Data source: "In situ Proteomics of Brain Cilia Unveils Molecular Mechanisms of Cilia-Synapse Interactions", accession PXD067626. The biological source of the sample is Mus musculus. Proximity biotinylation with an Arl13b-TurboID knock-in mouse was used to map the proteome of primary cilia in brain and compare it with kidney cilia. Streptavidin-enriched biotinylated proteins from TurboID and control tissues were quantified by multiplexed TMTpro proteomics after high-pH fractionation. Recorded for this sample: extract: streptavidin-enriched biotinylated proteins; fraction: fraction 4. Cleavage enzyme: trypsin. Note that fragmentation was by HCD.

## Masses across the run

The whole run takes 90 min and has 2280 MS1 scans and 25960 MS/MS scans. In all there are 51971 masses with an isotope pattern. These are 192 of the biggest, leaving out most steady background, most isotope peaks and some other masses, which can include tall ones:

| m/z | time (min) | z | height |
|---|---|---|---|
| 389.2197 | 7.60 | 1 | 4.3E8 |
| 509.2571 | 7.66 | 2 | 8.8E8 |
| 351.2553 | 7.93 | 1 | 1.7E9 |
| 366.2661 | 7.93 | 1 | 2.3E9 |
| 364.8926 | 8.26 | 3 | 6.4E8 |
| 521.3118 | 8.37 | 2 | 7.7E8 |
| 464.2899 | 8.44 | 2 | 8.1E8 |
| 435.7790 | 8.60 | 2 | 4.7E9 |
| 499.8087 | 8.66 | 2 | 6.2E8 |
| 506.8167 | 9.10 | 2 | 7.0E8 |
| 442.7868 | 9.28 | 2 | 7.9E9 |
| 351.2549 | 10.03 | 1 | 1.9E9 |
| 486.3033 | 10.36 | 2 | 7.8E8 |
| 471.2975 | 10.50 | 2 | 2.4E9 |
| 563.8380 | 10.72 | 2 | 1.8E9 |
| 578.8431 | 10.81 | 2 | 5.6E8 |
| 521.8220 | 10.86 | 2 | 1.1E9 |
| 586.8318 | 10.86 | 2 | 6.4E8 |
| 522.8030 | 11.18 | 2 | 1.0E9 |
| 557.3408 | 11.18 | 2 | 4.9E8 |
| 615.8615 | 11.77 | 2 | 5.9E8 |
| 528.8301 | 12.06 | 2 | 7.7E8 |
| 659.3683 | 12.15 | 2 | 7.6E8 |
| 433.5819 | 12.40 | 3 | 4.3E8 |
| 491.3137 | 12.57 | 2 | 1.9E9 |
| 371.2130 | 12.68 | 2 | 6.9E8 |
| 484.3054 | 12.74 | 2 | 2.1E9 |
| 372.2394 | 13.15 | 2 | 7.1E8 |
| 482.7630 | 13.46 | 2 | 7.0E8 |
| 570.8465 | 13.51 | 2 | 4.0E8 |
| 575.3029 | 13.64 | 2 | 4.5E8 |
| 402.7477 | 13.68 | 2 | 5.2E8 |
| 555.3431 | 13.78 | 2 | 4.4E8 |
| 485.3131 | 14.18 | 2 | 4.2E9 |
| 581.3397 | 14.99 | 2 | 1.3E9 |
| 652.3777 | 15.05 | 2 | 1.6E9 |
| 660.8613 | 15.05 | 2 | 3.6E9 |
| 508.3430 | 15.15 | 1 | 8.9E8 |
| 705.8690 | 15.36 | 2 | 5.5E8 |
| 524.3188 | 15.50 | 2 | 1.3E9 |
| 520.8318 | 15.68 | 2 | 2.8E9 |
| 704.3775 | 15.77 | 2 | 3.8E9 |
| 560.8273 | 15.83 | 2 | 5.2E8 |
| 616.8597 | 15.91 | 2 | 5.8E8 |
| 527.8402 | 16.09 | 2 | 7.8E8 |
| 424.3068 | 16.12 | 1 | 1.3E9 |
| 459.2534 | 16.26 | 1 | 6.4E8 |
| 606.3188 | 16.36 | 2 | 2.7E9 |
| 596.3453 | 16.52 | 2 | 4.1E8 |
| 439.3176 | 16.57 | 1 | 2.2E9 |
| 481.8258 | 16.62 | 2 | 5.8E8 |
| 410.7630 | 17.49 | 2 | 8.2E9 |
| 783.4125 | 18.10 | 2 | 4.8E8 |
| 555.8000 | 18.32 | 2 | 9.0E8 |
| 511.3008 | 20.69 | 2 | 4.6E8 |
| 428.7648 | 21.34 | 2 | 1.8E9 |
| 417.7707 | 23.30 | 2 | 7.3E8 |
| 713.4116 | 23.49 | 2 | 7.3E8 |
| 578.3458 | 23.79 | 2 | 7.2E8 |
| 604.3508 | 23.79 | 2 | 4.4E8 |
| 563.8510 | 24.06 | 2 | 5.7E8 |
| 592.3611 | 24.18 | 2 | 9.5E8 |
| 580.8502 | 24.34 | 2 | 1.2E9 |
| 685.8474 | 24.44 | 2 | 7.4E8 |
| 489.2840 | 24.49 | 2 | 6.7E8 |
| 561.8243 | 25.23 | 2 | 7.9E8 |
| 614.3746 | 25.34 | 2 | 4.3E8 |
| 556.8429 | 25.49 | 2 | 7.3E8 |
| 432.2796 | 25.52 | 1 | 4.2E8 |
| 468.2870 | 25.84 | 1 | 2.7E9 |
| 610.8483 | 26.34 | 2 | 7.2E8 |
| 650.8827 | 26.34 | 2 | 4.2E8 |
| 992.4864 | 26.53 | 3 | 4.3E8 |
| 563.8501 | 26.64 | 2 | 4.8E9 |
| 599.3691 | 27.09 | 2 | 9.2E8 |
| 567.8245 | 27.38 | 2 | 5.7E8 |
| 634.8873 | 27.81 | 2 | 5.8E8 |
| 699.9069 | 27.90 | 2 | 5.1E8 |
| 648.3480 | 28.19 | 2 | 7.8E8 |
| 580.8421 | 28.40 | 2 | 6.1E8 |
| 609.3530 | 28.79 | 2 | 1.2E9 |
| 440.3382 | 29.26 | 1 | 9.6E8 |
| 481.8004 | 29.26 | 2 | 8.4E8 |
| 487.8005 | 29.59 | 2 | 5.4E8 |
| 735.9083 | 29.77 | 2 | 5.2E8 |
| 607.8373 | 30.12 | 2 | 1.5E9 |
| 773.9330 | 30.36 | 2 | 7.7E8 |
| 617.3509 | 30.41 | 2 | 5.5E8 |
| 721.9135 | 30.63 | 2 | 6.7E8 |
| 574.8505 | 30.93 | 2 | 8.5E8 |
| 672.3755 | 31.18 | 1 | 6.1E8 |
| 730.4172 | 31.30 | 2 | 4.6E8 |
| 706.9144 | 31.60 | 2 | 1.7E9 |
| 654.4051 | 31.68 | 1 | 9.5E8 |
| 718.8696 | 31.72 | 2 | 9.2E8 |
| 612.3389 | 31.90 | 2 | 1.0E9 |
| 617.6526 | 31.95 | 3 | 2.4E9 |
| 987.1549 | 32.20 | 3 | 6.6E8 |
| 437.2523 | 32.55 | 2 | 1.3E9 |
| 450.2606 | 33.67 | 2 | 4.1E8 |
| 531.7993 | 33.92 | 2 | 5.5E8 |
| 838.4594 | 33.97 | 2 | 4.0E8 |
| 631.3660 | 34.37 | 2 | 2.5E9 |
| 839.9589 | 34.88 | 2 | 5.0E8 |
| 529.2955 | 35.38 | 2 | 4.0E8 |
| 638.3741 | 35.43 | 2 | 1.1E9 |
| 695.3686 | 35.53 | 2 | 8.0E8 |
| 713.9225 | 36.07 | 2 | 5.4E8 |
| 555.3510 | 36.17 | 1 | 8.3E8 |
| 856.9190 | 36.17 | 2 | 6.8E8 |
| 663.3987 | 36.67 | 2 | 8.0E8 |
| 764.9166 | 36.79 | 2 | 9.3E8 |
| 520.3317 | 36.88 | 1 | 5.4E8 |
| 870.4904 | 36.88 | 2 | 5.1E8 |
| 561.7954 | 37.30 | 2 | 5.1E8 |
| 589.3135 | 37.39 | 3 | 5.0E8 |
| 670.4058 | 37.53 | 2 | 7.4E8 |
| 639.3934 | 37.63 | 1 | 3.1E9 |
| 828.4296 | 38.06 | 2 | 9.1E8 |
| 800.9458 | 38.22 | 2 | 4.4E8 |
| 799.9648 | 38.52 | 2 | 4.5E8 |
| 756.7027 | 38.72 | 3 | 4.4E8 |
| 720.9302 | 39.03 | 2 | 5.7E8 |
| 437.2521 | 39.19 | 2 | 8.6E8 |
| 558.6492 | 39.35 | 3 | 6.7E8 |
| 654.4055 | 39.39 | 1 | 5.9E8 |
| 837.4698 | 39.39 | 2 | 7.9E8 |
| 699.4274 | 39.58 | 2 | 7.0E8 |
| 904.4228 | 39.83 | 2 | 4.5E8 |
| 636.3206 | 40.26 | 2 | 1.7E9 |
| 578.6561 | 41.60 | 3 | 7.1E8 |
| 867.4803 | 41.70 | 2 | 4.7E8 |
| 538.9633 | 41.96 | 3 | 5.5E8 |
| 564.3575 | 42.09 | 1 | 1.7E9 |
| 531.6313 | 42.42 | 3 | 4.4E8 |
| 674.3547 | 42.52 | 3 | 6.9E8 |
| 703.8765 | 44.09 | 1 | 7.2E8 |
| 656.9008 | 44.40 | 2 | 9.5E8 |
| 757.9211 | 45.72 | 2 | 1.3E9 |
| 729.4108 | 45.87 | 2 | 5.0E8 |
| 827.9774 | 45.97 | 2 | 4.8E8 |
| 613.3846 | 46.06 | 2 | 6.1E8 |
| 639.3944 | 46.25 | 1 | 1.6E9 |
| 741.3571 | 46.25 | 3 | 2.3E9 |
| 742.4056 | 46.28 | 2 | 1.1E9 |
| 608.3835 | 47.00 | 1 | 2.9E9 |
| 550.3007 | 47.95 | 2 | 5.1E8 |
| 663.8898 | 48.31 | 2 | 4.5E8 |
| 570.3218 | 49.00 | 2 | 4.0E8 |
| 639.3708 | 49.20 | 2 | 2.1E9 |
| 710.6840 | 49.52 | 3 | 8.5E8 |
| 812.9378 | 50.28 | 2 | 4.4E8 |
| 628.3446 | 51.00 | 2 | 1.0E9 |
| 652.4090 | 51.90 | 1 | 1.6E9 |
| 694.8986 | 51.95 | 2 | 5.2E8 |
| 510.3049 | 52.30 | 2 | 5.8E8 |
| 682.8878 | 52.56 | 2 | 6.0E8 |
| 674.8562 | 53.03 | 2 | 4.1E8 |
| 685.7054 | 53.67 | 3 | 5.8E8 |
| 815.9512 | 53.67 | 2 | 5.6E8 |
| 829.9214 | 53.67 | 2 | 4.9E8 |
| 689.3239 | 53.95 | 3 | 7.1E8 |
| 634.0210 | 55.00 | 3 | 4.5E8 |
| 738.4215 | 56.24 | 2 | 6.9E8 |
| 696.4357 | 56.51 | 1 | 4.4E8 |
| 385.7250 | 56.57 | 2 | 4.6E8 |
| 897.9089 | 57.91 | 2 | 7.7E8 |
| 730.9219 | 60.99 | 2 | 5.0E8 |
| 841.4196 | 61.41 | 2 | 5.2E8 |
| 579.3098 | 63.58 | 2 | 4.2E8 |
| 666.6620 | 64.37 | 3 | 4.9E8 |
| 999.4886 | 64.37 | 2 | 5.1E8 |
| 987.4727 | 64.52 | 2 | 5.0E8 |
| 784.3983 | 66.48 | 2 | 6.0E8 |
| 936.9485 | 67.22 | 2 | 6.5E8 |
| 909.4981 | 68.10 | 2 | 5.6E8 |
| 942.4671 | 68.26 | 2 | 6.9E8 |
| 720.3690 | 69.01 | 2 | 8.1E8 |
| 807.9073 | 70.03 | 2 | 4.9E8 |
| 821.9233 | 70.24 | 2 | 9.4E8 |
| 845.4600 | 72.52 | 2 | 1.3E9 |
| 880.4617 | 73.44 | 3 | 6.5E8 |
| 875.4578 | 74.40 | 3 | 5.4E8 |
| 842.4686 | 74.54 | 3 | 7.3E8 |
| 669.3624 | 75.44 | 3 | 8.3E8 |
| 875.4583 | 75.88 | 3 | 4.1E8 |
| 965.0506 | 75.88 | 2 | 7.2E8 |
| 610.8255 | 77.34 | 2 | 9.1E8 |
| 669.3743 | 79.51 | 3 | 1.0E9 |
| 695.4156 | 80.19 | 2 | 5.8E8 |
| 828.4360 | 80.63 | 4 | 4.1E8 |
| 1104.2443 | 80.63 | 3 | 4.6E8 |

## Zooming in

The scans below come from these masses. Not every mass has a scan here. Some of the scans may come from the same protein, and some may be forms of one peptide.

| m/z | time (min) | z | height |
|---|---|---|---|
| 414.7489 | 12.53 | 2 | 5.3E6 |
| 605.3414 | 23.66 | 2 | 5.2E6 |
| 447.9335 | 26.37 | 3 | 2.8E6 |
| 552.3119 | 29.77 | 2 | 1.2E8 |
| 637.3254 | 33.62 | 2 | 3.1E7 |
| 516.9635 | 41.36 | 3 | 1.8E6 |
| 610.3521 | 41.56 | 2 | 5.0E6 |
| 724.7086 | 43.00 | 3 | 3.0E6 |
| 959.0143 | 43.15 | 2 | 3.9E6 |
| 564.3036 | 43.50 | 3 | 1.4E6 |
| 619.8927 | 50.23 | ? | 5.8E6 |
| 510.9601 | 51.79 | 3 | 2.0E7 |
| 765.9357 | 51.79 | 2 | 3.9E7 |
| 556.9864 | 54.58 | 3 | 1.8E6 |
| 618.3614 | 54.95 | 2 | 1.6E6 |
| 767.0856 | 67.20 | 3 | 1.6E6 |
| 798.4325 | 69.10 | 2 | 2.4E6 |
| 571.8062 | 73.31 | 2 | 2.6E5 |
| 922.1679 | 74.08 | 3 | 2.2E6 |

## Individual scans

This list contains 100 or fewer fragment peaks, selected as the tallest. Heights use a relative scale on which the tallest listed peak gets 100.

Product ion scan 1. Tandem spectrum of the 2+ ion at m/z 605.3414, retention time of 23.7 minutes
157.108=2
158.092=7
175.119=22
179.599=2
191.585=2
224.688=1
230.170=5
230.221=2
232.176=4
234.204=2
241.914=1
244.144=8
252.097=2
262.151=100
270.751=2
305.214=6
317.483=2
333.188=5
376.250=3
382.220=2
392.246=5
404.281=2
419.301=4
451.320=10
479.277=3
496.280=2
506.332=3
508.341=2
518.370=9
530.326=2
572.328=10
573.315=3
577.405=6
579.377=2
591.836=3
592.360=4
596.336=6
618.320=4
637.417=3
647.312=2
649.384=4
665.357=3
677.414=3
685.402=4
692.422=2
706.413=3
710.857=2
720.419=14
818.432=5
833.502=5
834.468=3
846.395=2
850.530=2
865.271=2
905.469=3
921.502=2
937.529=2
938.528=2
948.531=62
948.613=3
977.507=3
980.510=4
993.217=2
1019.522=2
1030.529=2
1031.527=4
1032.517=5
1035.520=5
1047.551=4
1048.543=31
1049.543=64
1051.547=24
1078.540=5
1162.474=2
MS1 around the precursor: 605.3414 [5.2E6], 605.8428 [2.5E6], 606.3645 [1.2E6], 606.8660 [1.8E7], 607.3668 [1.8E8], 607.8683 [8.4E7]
Peaks accounted for: y1 +R = 175.119 | y2 +S = 262.151 | y6 = 618.320 | y8 +SI = 818.432 | b1 +[+304.2071]-S = 392.246 | b2 +S = 479.277 | b3 +I = 592.360 | b4 +G = 649.384 | b5 +A = 720.419 | b6 +I = 833.502 | b7 +D = 948.531 | y1-18 = 157.108 | y1-17 = 158.092 | a5 = 692.422 | p-18^2+ = 596.336 | whole tag = 305.214
Peptide call: [+304.2071]-SSIGAIDSR
Estimated probability: 99%
Protein: Citrate synthase, mitochondrial (Cs, Q9CZU6)

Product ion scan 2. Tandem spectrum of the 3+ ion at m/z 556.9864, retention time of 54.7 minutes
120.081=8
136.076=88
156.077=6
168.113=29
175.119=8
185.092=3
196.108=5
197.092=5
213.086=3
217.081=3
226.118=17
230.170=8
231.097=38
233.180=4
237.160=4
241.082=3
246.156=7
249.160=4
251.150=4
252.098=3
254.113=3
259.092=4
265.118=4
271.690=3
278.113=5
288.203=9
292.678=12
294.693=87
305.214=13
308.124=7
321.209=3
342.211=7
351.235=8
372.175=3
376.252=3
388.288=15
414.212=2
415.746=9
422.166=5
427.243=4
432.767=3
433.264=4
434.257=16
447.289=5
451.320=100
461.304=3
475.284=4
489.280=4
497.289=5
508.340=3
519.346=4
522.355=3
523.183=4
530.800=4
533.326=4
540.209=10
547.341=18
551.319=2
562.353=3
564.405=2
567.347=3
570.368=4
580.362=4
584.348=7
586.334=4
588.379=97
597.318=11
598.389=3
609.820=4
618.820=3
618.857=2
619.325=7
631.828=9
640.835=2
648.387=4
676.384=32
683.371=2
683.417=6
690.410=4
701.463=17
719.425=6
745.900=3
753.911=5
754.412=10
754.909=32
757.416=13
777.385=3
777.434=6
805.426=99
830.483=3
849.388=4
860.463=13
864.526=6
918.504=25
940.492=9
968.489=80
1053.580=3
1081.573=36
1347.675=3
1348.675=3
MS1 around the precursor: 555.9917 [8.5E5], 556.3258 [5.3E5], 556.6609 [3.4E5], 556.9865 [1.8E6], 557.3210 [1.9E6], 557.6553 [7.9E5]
Peaks accounted for: y1 +K[+304.2071] = 451.320 | y2 +H = 588.379 | y2^2+ = 294.693 | y3 +I = 701.463 | y3^2+ = 351.235 | y4 +Y = 864.526 | y4^2+ = 432.767 | y5^2+ +E = 497.289 | b1 +[+304.2071]-E = 434.257 | b2 +I = 547.341 | b3 +E = 676.384 | b4 +E = 805.426 | b5 +Y = 968.489 | b6 +I = 1081.573 | b7^2+ +H = 609.820 | y2-18 = 570.368 | a2 = 519.346 | a3 = 648.387 | a4 = 777.434 | a5 = 940.492 | a6 = 1053.580 | internal EE-28 = 231.097 | internal EE-18 = 241.082 | internal IH = 251.150 | internal EE = 259.092 | internal IEE = 372.175 | internal YIH = 414.212 | immonium Y = 136.076 | whole tag = 305.214
Peptide call: [+304.2071]-EIEEYIHK[+304.2071]
Estimated probability: 99%
Protein: Exosome RNA helicase MTR4 (Mtrex, Q9CZU3)

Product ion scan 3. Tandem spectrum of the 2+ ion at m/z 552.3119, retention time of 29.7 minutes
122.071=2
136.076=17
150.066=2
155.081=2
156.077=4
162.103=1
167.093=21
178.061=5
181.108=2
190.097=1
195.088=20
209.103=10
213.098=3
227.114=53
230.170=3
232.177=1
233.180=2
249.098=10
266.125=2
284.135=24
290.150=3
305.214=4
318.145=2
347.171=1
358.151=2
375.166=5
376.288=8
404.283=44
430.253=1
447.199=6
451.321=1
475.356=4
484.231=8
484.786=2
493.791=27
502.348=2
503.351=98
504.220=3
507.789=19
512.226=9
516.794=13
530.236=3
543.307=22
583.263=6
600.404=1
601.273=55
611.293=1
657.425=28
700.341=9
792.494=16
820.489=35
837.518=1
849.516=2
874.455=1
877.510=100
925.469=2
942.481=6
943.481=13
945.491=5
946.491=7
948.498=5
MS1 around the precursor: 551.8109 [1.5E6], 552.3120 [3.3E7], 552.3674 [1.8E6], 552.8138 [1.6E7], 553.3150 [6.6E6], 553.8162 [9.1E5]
Peaks accounted for: y2 +HA = 227.114 | y3 +G = 284.135 | y4 +Y = 447.199 | y5 +G = 504.220 | y6 +P = 601.273 | y7 +V = 700.341 | b1 +[+304.2071]-V = 404.283 | b2 +V = 503.351 | b3 +P = 600.404 | b4 +G = 657.425 | b5 +Y = 820.489 | b6 +G = 877.510 | b7^2+ +H = 507.789 | y2-18 = 209.103 | y3-18 = 266.125 | a1 = 376.288 | a2 = 475.356 | a5 = 792.494 | a6 = 849.516 | p-18^2+ = 543.307 | internal PG = 155.081 | internal GH-28 = 167.093 | internal GH = 195.088 | internal PGY = 318.145 | internal YGH = 358.151 | internal PGYG = 375.166 | internal PGYGH = 512.226 | immonium Y = 136.076 | whole tag = 305.214
Peptide call: [+304.2071]-VVPGYGHA
Estimated probability: 99%
Protein: Citrate synthase, mitochondrial (Cs, Q9CZU6)

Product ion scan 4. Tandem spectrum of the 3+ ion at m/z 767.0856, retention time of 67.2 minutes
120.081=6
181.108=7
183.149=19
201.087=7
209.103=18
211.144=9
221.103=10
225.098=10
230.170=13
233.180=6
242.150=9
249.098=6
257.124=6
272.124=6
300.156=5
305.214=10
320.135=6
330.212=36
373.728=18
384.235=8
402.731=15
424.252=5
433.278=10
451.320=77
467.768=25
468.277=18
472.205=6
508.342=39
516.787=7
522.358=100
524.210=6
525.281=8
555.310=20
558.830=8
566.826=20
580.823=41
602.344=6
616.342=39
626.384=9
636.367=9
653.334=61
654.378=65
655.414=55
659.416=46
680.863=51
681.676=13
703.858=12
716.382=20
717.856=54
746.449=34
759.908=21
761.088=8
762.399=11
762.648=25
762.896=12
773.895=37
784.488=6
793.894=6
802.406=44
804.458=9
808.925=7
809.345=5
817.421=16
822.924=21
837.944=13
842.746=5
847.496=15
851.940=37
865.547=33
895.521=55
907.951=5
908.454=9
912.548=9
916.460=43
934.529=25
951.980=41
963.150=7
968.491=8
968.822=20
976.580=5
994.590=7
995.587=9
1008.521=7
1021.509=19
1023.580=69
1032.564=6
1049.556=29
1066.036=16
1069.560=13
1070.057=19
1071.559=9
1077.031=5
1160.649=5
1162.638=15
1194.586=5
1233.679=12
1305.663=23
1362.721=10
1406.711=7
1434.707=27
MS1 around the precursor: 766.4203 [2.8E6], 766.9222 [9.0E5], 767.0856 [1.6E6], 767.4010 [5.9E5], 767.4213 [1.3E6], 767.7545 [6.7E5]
Peaks accounted for: y1 +K[+304.2071] = 451.320 | y2 +G = 508.342 | y3 +F = 655.414 | y5 +PI = 865.547 | y5^2+ = 433.278 | y6 +E = 994.590 | y7^2+ +D = 555.310 | b4 = 804.458 | b4^2+ = 402.731 | b6 +VE = 1032.564 | b6^2+ = 516.787 | b9 +GTD = 1305.663 | b9^2+ = 653.334 | b10 +E = 1434.707 | b10^2+ = 717.856 | b12^2+ +PI = 822.924 | y6-18 = 976.580 | b14-17^2+ = 916.460 | a10 = 1406.711 | p-18^3+ = 761.088 | immonium F = 120.081 | whole tag = 305.214 | y6 M+1 = 995.587
Peptide call: [+304.2071]-RDLDVEGTDEPIFGK[+304.2071]
Estimated probability: 99%
Protein: Exosome RNA helicase MTR4 (Mtrex, Q9CZU3)

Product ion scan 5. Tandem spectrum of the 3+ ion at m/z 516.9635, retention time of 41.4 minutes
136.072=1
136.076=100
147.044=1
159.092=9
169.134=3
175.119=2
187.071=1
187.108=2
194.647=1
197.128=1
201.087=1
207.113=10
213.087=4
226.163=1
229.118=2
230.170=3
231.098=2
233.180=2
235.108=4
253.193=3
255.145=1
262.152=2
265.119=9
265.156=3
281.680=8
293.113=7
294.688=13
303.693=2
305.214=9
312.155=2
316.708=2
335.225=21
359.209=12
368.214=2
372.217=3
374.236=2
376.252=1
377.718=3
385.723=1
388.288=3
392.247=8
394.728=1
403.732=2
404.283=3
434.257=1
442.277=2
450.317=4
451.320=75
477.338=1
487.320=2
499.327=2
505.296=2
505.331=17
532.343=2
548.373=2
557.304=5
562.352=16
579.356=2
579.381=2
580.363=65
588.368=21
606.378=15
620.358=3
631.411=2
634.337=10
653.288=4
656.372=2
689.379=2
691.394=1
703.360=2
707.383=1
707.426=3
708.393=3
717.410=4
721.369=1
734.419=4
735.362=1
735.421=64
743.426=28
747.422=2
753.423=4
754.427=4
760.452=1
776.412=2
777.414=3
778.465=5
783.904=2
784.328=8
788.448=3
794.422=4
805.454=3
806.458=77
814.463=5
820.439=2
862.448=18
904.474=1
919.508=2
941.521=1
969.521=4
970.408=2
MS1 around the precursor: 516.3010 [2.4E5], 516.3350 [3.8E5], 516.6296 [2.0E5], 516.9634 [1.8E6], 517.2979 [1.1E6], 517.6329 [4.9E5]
Peaks accounted for: y1 +K[+304.2071] = 451.320 | y1^2+ = 226.163 | y2 +E = 580.363 | y3 +Y = 743.426 | y3^2+ = 372.217 | y4 +A = 814.463 | b1 +[+304.2071]-S = 392.247 | b2 +L = 505.331 | b3 +T = 606.378 | b4 +E = 735.421 | b5 +A = 806.458 | b6 +Y = 969.521 | y2-18 = 562.352 | y2-18^2+ = 281.680 | b2-18 = 487.320 | b3-18 = 588.368 | b4-18 = 717.410 | b5-18 = 788.448 | a2 = 477.338 | a4 = 707.426 | a5 = 778.465 | a6 = 941.521 | internal EA = 201.087 | internal AY-28 = 207.113 | internal TE-18 = 213.087 | internal TE = 231.098 | internal AY = 235.108 | internal YE-28 = 265.119 | internal YE = 293.113 | immonium Y = 136.076 | whole tag = 305.214
Peptide call: [+304.2071]-SLTEAYEK[+304.2071]
Estimated probability: 99%
Protein: Dihydropyrimidinase-related protein 3 (Dpysl3, Q62188)

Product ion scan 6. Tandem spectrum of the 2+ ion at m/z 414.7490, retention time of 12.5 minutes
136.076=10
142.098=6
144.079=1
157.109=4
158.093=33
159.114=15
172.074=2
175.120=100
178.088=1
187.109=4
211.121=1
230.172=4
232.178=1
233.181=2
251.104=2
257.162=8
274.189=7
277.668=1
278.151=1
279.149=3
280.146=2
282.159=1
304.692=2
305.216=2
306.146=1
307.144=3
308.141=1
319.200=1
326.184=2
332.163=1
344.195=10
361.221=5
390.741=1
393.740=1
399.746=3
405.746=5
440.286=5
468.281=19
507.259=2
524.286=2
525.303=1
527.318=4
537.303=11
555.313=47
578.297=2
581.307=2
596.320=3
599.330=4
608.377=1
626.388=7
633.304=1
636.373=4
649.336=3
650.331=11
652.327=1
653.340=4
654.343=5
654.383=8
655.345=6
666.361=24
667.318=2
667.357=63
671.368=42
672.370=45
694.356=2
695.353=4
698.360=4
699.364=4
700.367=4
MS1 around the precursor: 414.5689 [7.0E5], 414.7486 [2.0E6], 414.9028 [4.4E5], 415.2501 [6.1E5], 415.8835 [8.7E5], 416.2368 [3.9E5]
Peaks accounted for: no assignments
Peptide call: no confident match

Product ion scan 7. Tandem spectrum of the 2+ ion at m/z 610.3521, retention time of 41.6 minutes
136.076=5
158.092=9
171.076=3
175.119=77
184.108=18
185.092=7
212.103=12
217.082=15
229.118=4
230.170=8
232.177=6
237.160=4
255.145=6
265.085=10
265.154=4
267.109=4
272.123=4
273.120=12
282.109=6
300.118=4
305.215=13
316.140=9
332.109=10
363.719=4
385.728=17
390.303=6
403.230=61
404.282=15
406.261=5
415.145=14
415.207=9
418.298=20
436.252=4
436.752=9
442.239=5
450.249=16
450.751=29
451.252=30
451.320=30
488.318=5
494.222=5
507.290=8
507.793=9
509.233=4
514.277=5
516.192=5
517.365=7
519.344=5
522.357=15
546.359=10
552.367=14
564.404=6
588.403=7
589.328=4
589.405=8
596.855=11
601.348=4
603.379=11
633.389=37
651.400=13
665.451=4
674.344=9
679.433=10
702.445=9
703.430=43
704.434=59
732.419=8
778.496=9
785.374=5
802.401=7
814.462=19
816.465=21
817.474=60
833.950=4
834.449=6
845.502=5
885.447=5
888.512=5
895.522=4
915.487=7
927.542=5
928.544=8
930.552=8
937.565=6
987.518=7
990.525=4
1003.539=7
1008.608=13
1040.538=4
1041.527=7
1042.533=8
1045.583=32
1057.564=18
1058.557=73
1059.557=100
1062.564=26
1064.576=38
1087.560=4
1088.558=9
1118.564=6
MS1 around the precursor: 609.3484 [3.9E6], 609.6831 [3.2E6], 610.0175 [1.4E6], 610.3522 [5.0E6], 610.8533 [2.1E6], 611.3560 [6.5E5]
Peaks accounted for: y1 +R = 175.119 | y3 +LD = 403.230 | y6 +GVD = 674.344 | y7 +Q = 802.401 | b1 +[+304.2071]-L = 418.298 | b2 +Q = 546.359 | b3 +G = 603.379 | b4 +V = 702.445 | b5 +D = 817.474 | b6 +L = 930.552 | b7 +D = 1045.583 | y1-17 = 158.092 | y2-17 = 273.120 | y7-17 = 785.374 | a1 = 390.303 | p-18^2+ = 601.348 | internal GVD = 272.123 | whole tag = 305.215
Peptide call: [+304.2071]-LQGVDLDR
Estimated probability: 99%
Protein: DNA repair protein RAD50 (Rad50, P70388)

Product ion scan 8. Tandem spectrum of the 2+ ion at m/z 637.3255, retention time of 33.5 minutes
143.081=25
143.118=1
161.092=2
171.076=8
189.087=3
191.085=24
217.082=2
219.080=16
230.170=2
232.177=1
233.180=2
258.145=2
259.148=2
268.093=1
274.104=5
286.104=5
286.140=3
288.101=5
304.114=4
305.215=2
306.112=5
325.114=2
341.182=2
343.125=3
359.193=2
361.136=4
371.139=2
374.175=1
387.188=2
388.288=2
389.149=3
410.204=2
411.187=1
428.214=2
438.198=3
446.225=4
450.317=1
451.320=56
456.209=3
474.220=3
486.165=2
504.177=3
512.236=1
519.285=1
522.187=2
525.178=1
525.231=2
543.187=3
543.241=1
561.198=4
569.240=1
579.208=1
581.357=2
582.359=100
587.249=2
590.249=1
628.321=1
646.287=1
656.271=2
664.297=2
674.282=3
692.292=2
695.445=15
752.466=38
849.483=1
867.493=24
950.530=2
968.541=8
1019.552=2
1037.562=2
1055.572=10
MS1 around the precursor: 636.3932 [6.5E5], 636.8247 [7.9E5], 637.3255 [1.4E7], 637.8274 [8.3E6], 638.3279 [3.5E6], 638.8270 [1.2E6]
Peaks accounted for: y1 +K[+304.2071] = 451.320 | y2 +M = 582.359 | y3 +L = 695.445 | y4 +G = 752.466 | y5 +D = 867.493 | y6 +T = 968.541 | y7 +S = 1055.572 | b2 +SM = 219.080 | b3 +S = 306.112 | b5 +TD = 522.187 | b6 +G = 579.208 | b7 +L = 692.292 | y5-18 = 849.483 | y6-18 = 950.530 | y7-18 = 1037.562 | y7-18^2+ = 519.285 | b3-18 = 288.101 | b4-18 = 389.149 | b5-18 = 504.177 | b6-18 = 561.198 | b7-18 = 674.282 | a2 = 191.085 | a7 = 664.297 | p-18^2+ = 628.321 | internal ST-28 = 161.092 | internal ST-18 = 171.076 | internal ST = 189.087 | internal TD = 217.082 | internal TDG = 274.104 | internal STD-18 = 286.104 | internal DGL = 286.140 | internal STD = 304.114 | internal STDG = 361.136 | internal TDGL = 387.188 | whole tag = 305.215
Peptide call: SMSTDGLMK[+304.2071]
Estimated probability: 99%
Protein: Citrate synthase, mitochondrial (Cs, Q9CZU6)

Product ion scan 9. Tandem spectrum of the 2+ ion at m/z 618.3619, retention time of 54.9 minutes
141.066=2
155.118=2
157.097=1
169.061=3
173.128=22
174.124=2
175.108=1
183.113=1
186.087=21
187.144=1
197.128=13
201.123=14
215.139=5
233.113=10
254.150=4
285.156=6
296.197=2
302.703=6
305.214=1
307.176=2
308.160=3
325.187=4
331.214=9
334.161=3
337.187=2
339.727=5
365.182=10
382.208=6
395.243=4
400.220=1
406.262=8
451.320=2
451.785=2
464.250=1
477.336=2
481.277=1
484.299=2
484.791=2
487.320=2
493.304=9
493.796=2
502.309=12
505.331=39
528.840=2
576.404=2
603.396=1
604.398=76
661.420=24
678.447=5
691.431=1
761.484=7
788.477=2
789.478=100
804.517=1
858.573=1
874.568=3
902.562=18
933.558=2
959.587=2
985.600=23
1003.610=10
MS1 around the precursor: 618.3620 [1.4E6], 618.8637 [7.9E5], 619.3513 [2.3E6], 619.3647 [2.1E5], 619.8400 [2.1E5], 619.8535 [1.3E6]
Peaks accounted for: y2 +VD = 233.113 | y3 +T = 334.161 | b1 +[+304.2071]-T = 406.262 | b2 +V = 505.331 | b3 +V = 604.398 | b4 +G = 661.420 | b5 +Q = 789.478 | b6 +I = 902.562 | b7 +T = 1003.610 | b2-18 = 487.320 | b7-18 = 985.600 | a2 = 477.336 | a3 = 576.404 | a5 = 761.484 | a6 = 874.568 | internal VG = 157.097 | internal TV-28 = 173.128 | internal TV-18 = 183.113 | internal GQ = 186.087 | internal IT-28 = 187.144 | internal IT-18 = 197.128 | internal TV = 201.123 | internal IT = 215.139 | internal VGQ = 285.156 | internal GQIT = 400.220 | whole tag = 305.214
Peptide call: [+304.2071]-TVVGQITVD
Estimated probability: 99%
Protein: Citrate synthase, mitochondrial (Cs, Q9CZU6)

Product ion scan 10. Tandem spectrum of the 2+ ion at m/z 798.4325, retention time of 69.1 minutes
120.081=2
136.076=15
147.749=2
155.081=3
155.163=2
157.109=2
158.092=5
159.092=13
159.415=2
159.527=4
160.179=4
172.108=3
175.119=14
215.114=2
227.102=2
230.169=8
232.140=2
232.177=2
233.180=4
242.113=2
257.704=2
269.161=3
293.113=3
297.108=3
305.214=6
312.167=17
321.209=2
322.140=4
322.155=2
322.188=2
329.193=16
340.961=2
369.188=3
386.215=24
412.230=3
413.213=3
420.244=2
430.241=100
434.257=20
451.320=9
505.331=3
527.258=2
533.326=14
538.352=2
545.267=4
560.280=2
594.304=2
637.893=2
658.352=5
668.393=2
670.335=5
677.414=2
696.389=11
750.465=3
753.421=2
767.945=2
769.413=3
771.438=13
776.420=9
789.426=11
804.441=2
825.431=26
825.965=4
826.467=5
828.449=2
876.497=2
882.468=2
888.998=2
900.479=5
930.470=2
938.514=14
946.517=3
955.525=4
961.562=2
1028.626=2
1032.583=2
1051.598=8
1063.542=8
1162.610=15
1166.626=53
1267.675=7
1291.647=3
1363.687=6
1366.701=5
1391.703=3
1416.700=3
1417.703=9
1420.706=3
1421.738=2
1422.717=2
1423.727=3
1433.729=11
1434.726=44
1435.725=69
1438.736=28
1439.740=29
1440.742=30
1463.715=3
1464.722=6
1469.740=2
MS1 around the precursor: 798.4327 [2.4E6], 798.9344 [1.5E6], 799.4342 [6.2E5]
Peaks accounted for: y1 +R = 175.119 | y2 +G = 232.140 | y3 +P = 329.193 | y4 +T = 430.241 | y5 +D = 545.267 | y6 +L = 658.352 | y7 +L = 771.438 | y8 +E = 900.479 | y9 +Y = 1063.542 | y10 +V = 1162.610 | b1 +[+304.2071]-E = 434.257 | b2 +V = 533.326 | b3 +Y = 696.389 | b4 +E = 825.431 | b5 +L = 938.514 | b6 +L = 1051.598 | b7 +D = 1166.626 | b8 +T = 1267.675 | b10 +PG = 1421.738 | y1-18 = 157.109 | y1-17 = 158.092 | y2-17 = 215.114 | y3-17 = 312.167 | y4-18 = 412.230 | y4-17 = 413.213 | y5-18 = 527.258 | y7-18 = 753.421 | y8-18 = 882.468 | a2 = 505.331 | a3 = 668.393 | p-18^2+ = 789.426 | internal PG = 155.081 | internal YE = 293.113 | immonium Y = 136.076 | whole tag = 305.214
Peptide call: [+304.2071]-EVYELLDTPGR
Estimated probability: 99%
Protein: Bifunctional phosphoribosylaminoimidazole carboxylase/phosphoribosylaminoimidazole succinocarboxamide synthetase (Paics, Q9DCL9)

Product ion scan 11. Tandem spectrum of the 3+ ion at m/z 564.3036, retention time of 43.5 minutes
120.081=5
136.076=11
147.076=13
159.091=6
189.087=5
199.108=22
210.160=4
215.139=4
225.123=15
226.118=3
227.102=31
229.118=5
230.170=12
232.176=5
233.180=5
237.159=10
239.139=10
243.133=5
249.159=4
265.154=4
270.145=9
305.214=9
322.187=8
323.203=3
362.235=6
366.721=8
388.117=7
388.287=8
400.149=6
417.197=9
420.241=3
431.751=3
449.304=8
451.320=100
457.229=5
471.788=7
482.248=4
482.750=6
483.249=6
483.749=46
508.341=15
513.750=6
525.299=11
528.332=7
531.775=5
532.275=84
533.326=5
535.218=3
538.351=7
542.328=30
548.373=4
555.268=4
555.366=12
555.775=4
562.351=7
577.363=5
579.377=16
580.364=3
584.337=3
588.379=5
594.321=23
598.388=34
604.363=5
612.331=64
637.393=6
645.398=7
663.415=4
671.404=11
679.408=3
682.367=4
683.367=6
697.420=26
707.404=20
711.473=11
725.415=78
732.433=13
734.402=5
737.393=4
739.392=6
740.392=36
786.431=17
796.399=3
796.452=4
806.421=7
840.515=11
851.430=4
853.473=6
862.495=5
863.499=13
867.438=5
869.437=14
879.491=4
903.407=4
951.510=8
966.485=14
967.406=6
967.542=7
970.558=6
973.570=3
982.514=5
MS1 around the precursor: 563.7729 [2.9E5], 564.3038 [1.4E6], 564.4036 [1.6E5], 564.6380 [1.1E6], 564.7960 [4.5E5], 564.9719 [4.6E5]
Peaks accounted for: y1 +K[+304.2071] = 451.320 | y2 +Q[+0.9840] = 580.364 | y3 +C[+57.0215] = 740.392 | y4 +E = 869.437 | y5 +P = 966.485 | y5^2+ = 483.749 | b1 +[+304.2071]-G = 362.235 | b2 +Y = 525.299 | b3 +S = 612.331 | b4 +I = 725.415 | b6 +PE = 951.510 | y2-18 = 562.351 | y4-18 = 851.430 | y6-17^2+ = 531.775 | b3-18 = 594.321 | b4-18 = 707.404 | a3 = 584.337 | a4 = 697.420 | immonium Y = 136.076 | whole tag = 305.214
Peptide call: [+304.2071]-GYSIPEC[+57.0215]Q[+0.9840]K[+304.2071]
Estimated probability: 99%
Protein: Citrate synthase, mitochondrial (Cs, Q9CZU6)

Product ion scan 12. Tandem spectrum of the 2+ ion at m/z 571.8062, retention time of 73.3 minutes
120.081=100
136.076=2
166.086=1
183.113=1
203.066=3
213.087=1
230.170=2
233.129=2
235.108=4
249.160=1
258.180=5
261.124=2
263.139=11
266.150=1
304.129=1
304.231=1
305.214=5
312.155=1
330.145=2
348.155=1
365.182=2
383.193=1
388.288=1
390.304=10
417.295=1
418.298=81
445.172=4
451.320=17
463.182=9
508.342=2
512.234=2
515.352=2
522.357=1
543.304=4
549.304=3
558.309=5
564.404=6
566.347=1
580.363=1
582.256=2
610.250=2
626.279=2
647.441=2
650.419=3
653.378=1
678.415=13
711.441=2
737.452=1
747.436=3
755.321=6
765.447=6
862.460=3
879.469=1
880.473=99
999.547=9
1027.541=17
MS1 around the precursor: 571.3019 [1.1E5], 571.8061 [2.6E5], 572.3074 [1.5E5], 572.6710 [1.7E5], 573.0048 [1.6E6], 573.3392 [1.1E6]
Peaks accounted for: y2 +FP = 263.139 | b1 +[+304.2071]-L = 418.298 | b2 +P = 515.352 | b3 +Y = 678.415 | b4 +S = 765.447 | b5 +D = 880.473 | b6 +F = 1027.541 | y5-18 = 610.250 | b4-18 = 747.436 | b5-18 = 862.460 | a1 = 390.304 | a3 = 650.419 | a4 = 737.452 | a6 = 999.547 | internal SD = 203.066 | internal PY-28 = 233.129 | internal PY = 261.124 | internal PYS-18 = 330.145 | internal PYS = 348.155 | internal PYSD = 463.182 | immonium F = 120.081 | immonium Y = 136.076 | whole tag = 305.214
Peptide call: [+304.2071]-LPYSDFP
Estimated probability: 95%
Protein: Large ribosomal subunit protein uL4m (Mrpl4, Q9DCU6)

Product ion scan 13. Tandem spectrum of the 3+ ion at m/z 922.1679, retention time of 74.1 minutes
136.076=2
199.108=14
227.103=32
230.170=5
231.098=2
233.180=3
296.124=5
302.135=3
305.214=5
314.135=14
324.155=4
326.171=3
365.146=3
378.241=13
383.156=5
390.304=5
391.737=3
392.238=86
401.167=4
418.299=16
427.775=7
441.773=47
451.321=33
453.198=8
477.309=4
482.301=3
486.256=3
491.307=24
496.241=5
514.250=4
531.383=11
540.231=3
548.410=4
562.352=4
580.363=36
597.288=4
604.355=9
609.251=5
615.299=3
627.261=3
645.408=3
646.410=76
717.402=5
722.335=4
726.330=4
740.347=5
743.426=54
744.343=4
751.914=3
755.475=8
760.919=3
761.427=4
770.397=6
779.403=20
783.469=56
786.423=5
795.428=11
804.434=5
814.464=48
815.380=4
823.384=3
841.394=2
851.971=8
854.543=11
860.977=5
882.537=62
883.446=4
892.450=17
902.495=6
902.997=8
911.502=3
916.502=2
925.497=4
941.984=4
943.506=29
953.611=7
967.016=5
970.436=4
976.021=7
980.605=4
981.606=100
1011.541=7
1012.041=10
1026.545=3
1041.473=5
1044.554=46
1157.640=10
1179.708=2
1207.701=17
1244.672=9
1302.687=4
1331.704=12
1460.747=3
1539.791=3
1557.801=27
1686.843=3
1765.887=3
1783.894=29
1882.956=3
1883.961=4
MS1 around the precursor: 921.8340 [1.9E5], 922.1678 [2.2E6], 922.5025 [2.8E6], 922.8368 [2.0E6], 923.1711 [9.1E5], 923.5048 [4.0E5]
Compared with scan 5, this peptide measures about 1215.61 Da heavier. Shared peaks include scan 5's y1, y2, y3 and y4.
Peaks accounted for: y1 +K[+304.2071] = 451.321 | y2 +E = 580.363 | y3 +Y = 743.426 | y4 +A = 814.464 | y5 +E = 943.506 | y6 +T = 1044.554 | y7 +L = 1157.640 | y8 +S = 1244.672 | y9 +S = 1331.704 | y10 +E = 1460.747 | y11 +P = 1557.801 | y11^2+ = 779.403 | y12 +E = 1686.843 | y13 +P = 1783.894 | y13^2+ = 892.450 | y14 +V = 1882.956 | y14^2+ = 941.984 | b1 +[+304.2071]-I = 418.299 | b2 +I = 531.383 | b3 +D = 646.410 | b4 +H = 783.469 | b4^2+ = 392.238 | b5 +V = 882.537 | b5^2+ = 441.773 | b6 +V = 981.606 | b6^2+ = 491.307 | b8 +PE = 1207.701 | b8^2+ = 604.355 | b10^2+ +PE = 717.402 | b11^2+ +S = 760.919 | b12^2+ +S = 804.434 | b13^2+ +L = 860.977 | b14^2+ +T = 911.502 | b15^2+ +E = 976.021 | b16^2+ +A = 1011.541 | y2-18 = 562.352 | y5-18 = 925.497 | y6-18 = 1026.545 | y11-18 = 1539.791 | y11-18^2+ = 770.397 | y13-18 = 1765.887 | y13-18^2+ = 883.446 | b6-18^2+ = 482.301 | b11-18^2+ = 751.914 | b12-18^2+ = 795.428 | b13-18^2+ = 851.971 | b14-18^2+ = 902.495 | b15-18^2+ = 967.016 | a1 = 390.304 | a4 = 755.475 | a5 = 854.543 | a6 = 953.611 | a8 = 1179.708 | p-17^3+ = 916.502 | internal PE-28 = 199.108 | internal PE = 227.103 | internal TE = 231.098 | internal PES-18 = 296.124 | internal TEA = 302.135 | internal PES = 314.135 | internal PEP = 324.155 | internal VPE = 326.171 | internal PESS = 401.167 | internal PEPE = 453.198 | internal PESSL = 514.250 | internal PEPES = 540.231 | internal PESSLT = 615.299 | internal PEPESS = 627.261 | immonium Y = 136.076 | whole tag = 305.214 | b11^2+ M+1 = 761.427 | b14-18^2+ M+1 = 902.997 | b16^2+ M+1 = 1012.041 | y14 M+1 = 1883.961
Peptide call: [+304.2071]-IIDHVVPEPESSLTEAYEK[+304.2071]
Estimated probability: 99%
Protein: Dihydropyrimidinase-related protein 3 (Dpysl3, Q62188)

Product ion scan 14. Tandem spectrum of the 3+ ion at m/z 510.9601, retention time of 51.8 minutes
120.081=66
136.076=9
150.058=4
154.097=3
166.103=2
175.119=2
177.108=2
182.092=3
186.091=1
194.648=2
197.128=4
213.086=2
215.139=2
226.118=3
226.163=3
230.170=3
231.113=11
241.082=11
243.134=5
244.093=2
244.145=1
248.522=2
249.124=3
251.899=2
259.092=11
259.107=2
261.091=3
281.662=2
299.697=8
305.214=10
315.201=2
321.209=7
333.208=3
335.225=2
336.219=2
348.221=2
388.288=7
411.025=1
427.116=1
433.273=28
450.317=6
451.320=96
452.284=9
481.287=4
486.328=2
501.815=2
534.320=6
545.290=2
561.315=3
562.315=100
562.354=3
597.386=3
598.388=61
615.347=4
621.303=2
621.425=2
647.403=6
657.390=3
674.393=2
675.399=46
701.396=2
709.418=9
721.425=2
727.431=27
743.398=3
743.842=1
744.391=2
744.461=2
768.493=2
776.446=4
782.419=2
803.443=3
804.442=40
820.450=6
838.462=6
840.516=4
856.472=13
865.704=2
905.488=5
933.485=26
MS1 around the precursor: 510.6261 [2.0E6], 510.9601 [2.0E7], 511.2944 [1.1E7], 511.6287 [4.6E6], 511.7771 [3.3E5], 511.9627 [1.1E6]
Peaks accounted for: y1 +K[+304.2071] = 451.320 | y1^2+ = 226.163 | y2 +F = 598.388 | y2^2+ = 299.697 | y3 +E = 727.431 | y4 +E = 856.472 | b1 +[+304.2071]-Q = 433.273 | b2 +E = 562.315 | b3 +L = 675.399 | b4 +E = 804.442 | b5 +E = 933.485 | y3-18 = 709.418 | y4-18 = 838.462 | b2-17 = 545.290 | b3-18 = 657.390 | a2 = 534.320 | a3 = 647.403 | a4 = 776.446 | a5 = 905.488 | internal EL-28 = 215.139 | internal EE-18 = 241.082 | internal EL = 243.134 | internal EE = 259.092 | immonium F = 120.081 | whole tag = 305.214
Peptide call: [+304.2071]-QELEEFK[+304.2071]
Estimated probability: 98%
Protein: Protein PET100 homolog, mitochondrial (Pet100, P0DJE0)

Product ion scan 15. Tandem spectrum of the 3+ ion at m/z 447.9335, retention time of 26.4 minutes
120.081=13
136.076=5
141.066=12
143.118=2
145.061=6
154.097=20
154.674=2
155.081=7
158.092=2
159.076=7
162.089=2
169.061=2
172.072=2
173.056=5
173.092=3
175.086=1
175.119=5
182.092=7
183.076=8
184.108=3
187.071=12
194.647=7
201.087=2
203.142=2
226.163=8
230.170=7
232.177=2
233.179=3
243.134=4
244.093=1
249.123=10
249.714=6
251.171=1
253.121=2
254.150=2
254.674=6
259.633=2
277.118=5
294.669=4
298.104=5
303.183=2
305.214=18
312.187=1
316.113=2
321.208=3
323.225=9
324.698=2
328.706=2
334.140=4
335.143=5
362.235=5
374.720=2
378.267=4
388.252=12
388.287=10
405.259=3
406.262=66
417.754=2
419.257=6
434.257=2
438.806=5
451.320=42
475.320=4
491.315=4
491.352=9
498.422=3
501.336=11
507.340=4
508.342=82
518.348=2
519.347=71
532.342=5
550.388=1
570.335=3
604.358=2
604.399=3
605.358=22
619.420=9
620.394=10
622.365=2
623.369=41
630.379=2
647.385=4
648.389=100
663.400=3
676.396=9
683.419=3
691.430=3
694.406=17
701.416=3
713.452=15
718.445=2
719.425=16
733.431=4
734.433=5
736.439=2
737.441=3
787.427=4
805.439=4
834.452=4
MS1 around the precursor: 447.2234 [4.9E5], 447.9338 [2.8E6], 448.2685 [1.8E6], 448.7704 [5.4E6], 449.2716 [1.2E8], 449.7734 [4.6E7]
Peaks accounted for: y1 +K[+304.2071] = 451.320 | y1^2+ = 226.163 | y2 +G = 508.342 | y2^2+ = 254.674 | y3 +N[+0.9840] = 623.369 | y3^2+ = 312.187 | y4 +A = 694.406 | b1 +[+304.2071]-T = 406.262 | b2 +I = 519.347 | b3 +E = 648.389 | b4 +A = 719.425 | b5 +N[+0.9840] = 834.452 | y2-17 = 491.315 | y3-18 = 605.358 | y4-18 = 676.396 | y5-18 = 805.439 | b2-18 = 501.336 | b3-18 = 630.379 | b4-18 = 701.416 | a1 = 378.267 | a2 = 491.352 | a3 = 620.394 | a4 = 691.430 | internal N[+0.9840]G-28 = 145.061 | internal AN[+0.9840]-28 = 159.076 | internal N[+0.9840]G = 173.056 | internal EA-28 = 173.092 | internal EA-18 = 183.076 | internal AN[+0.9840] = 187.071 | internal EA = 201.087 | internal IE = 243.134 | internal AN[+0.9840]G = 244.093 | internal EAN[+0.9840]-18 = 298.104 | internal EAN[+0.9840] = 316.113 | whole tag = 305.214
Peptide call: [+304.2071]-TIEAN[+0.9840]GK[+304.2071]
Estimated probability: 99%
Protein: Dihydropyrimidinase-related protein 3 (Dpysl3, Q62188)

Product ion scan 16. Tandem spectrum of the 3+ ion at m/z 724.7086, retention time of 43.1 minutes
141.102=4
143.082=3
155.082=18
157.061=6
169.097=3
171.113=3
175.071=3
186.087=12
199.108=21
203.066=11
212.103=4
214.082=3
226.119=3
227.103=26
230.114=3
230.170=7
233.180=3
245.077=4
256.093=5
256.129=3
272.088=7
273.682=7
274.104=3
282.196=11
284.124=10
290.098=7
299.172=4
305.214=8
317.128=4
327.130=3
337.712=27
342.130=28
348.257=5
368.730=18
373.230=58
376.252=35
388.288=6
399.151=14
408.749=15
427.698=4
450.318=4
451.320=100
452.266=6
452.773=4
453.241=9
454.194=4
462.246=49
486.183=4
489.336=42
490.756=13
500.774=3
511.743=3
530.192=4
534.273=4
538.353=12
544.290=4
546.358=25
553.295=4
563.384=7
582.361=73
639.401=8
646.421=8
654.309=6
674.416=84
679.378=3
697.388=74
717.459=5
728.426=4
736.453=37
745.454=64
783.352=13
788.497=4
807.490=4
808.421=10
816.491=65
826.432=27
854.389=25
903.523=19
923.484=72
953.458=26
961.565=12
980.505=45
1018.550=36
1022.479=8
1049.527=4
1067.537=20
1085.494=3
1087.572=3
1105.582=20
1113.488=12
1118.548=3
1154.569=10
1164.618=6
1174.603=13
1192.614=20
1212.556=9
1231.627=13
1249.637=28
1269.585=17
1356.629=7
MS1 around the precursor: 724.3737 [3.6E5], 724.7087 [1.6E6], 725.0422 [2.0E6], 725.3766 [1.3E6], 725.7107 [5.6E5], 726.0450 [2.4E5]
Peaks accounted for: y1 +K[+304.2071] = 451.320 | y2 +M = 582.361 | y3 +D = 697.388 | y4 +E = 826.432 | y5 +P = 923.484 | y5^2+ = 462.246 | y6 +G = 980.505 | y6^2+ = 490.756 | y7 +S = 1067.537 | y7^2+ = 534.273 | y8 +S = 1154.569 | y10 +SD = 1356.629 | b1 +[+304.2071]-A = 376.252 | b2 +L = 489.336 | b3 +G = 546.358 | b4 +Q = 674.416 | b5 +A = 745.454 | b6 +A = 816.491 | b7 +S = 903.523 | b8 +D = 1018.550 | b9 +S = 1105.582 | b10 +S = 1192.614 | b11 +G = 1249.637 | y3-18 = 679.378 | y4-18 = 808.421 | y5-18^2+ = 453.241 | y7-18 = 1049.527 | b5-17 = 728.426 | b9-18 = 1087.572 | b10-18 = 1174.603 | b11-18 = 1231.627 | a1 = 348.257 | a4 = 646.421 | a5 = 717.459 | a6 = 788.497 | a10 = 1164.618 | internal AA = 143.082 | internal GP = 155.082 | internal SS-18 = 157.061 | internal LG = 171.113 | internal SS = 175.071 | internal GQ = 186.087 | internal PE-28 = 199.108 | internal SD = 203.066 | internal AAS-18 = 212.103 | internal PE = 227.103 | internal AAS = 230.114 | internal ED = 245.077 | internal ASD-18 = 256.093 | internal SDS-18 = 272.088 | internal ASD = 274.104 | internal GPE = 284.124 | internal SDS = 290.098 | internal LGQ = 299.172 | internal PED = 342.130 | internal GPED = 399.151 | whole tag = 305.214
Peptide call: [+304.2071]-ALGQAASDSSGPEDMK[+304.2071]
Estimated probability: 99%
Protein: BOS complex subunit NOMO1 (Nomo1, Q6GQT9)

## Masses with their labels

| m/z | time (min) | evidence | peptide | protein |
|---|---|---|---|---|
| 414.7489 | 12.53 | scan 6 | unassigned | - |
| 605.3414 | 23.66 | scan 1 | [+304.2071]-SSIGAIDSR | Cs |
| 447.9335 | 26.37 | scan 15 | [+304.2071]-TIEAN[+0.9840]GK[+304.2071] | Dpysl3 |
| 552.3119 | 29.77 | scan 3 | [+304.2071]-VVPGYGHA | Cs |
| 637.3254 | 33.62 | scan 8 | SMSTDGLMK[+304.2071] | Cs |
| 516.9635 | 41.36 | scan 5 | [+304.2071]-SLTEAYEK[+304.2071] | Dpysl3 |
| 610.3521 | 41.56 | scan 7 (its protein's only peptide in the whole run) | [+304.2071]-LQGVDLDR | Rad50 (rests on one peptide) |
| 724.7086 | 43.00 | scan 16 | [+304.2071]-ALGQAASDSSGPEDMK[+304.2071] | Nomo1 |
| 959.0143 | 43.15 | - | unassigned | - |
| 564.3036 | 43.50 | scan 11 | [+304.2071]-GYSIPEC[+57.0215]Q[+0.9840]K[+304.2071] | Cs |
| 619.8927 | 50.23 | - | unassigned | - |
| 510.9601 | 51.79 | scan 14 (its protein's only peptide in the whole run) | [+304.2071]-QELEEFK[+304.2071] | Pet100 (rests on one peptide) |
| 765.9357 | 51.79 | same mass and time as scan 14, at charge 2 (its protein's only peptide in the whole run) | [+304.2071]-QELEEFK[+304.2071] | Pet100 (rests on one peptide) |
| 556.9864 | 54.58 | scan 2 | [+304.2071]-EIEEYIHK[+304.2071] | Mtrex |
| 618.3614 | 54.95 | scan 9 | [+304.2071]-TVVGQITVD | Cs |
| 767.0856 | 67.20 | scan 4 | [+304.2071]-RDLDVEGTDEPIFGK[+304.2071] | Mtrex |
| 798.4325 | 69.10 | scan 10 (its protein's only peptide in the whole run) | [+304.2071]-EVYELLDTPGR | Paics (rests on one peptide) |
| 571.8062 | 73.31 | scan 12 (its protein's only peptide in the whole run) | [+304.2071]-LPYSDFP | Mrpl4 (rests on one peptide) |
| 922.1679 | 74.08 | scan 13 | [+304.2071]-IIDHVVPEPESSLTEAYEK[+304.2071] | Dpysl3 |

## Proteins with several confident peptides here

- Scans 1, 3, 8, 9 and 11: 5 peptides of Citrate synthase, mitochondrial (Cs, Q9CZU6). These scans cover residues 58-66, 95-103, 225-233, 341-348 and 451-459 of its 464 residues.
- Scans 2 and 4: 2 peptides of Exosome RNA helicase MTR4 (Mtrex, Q9CZU3). These scans cover residues 62-76 and 637-644 of its 1040 residues.
- Scans 5, 13 and 15: 3 peptides of Dihydropyrimidinase-related protein 3 (Dpysl3, Q62188). These scans cover residues 57-63 and 104-122 of its 570 residues.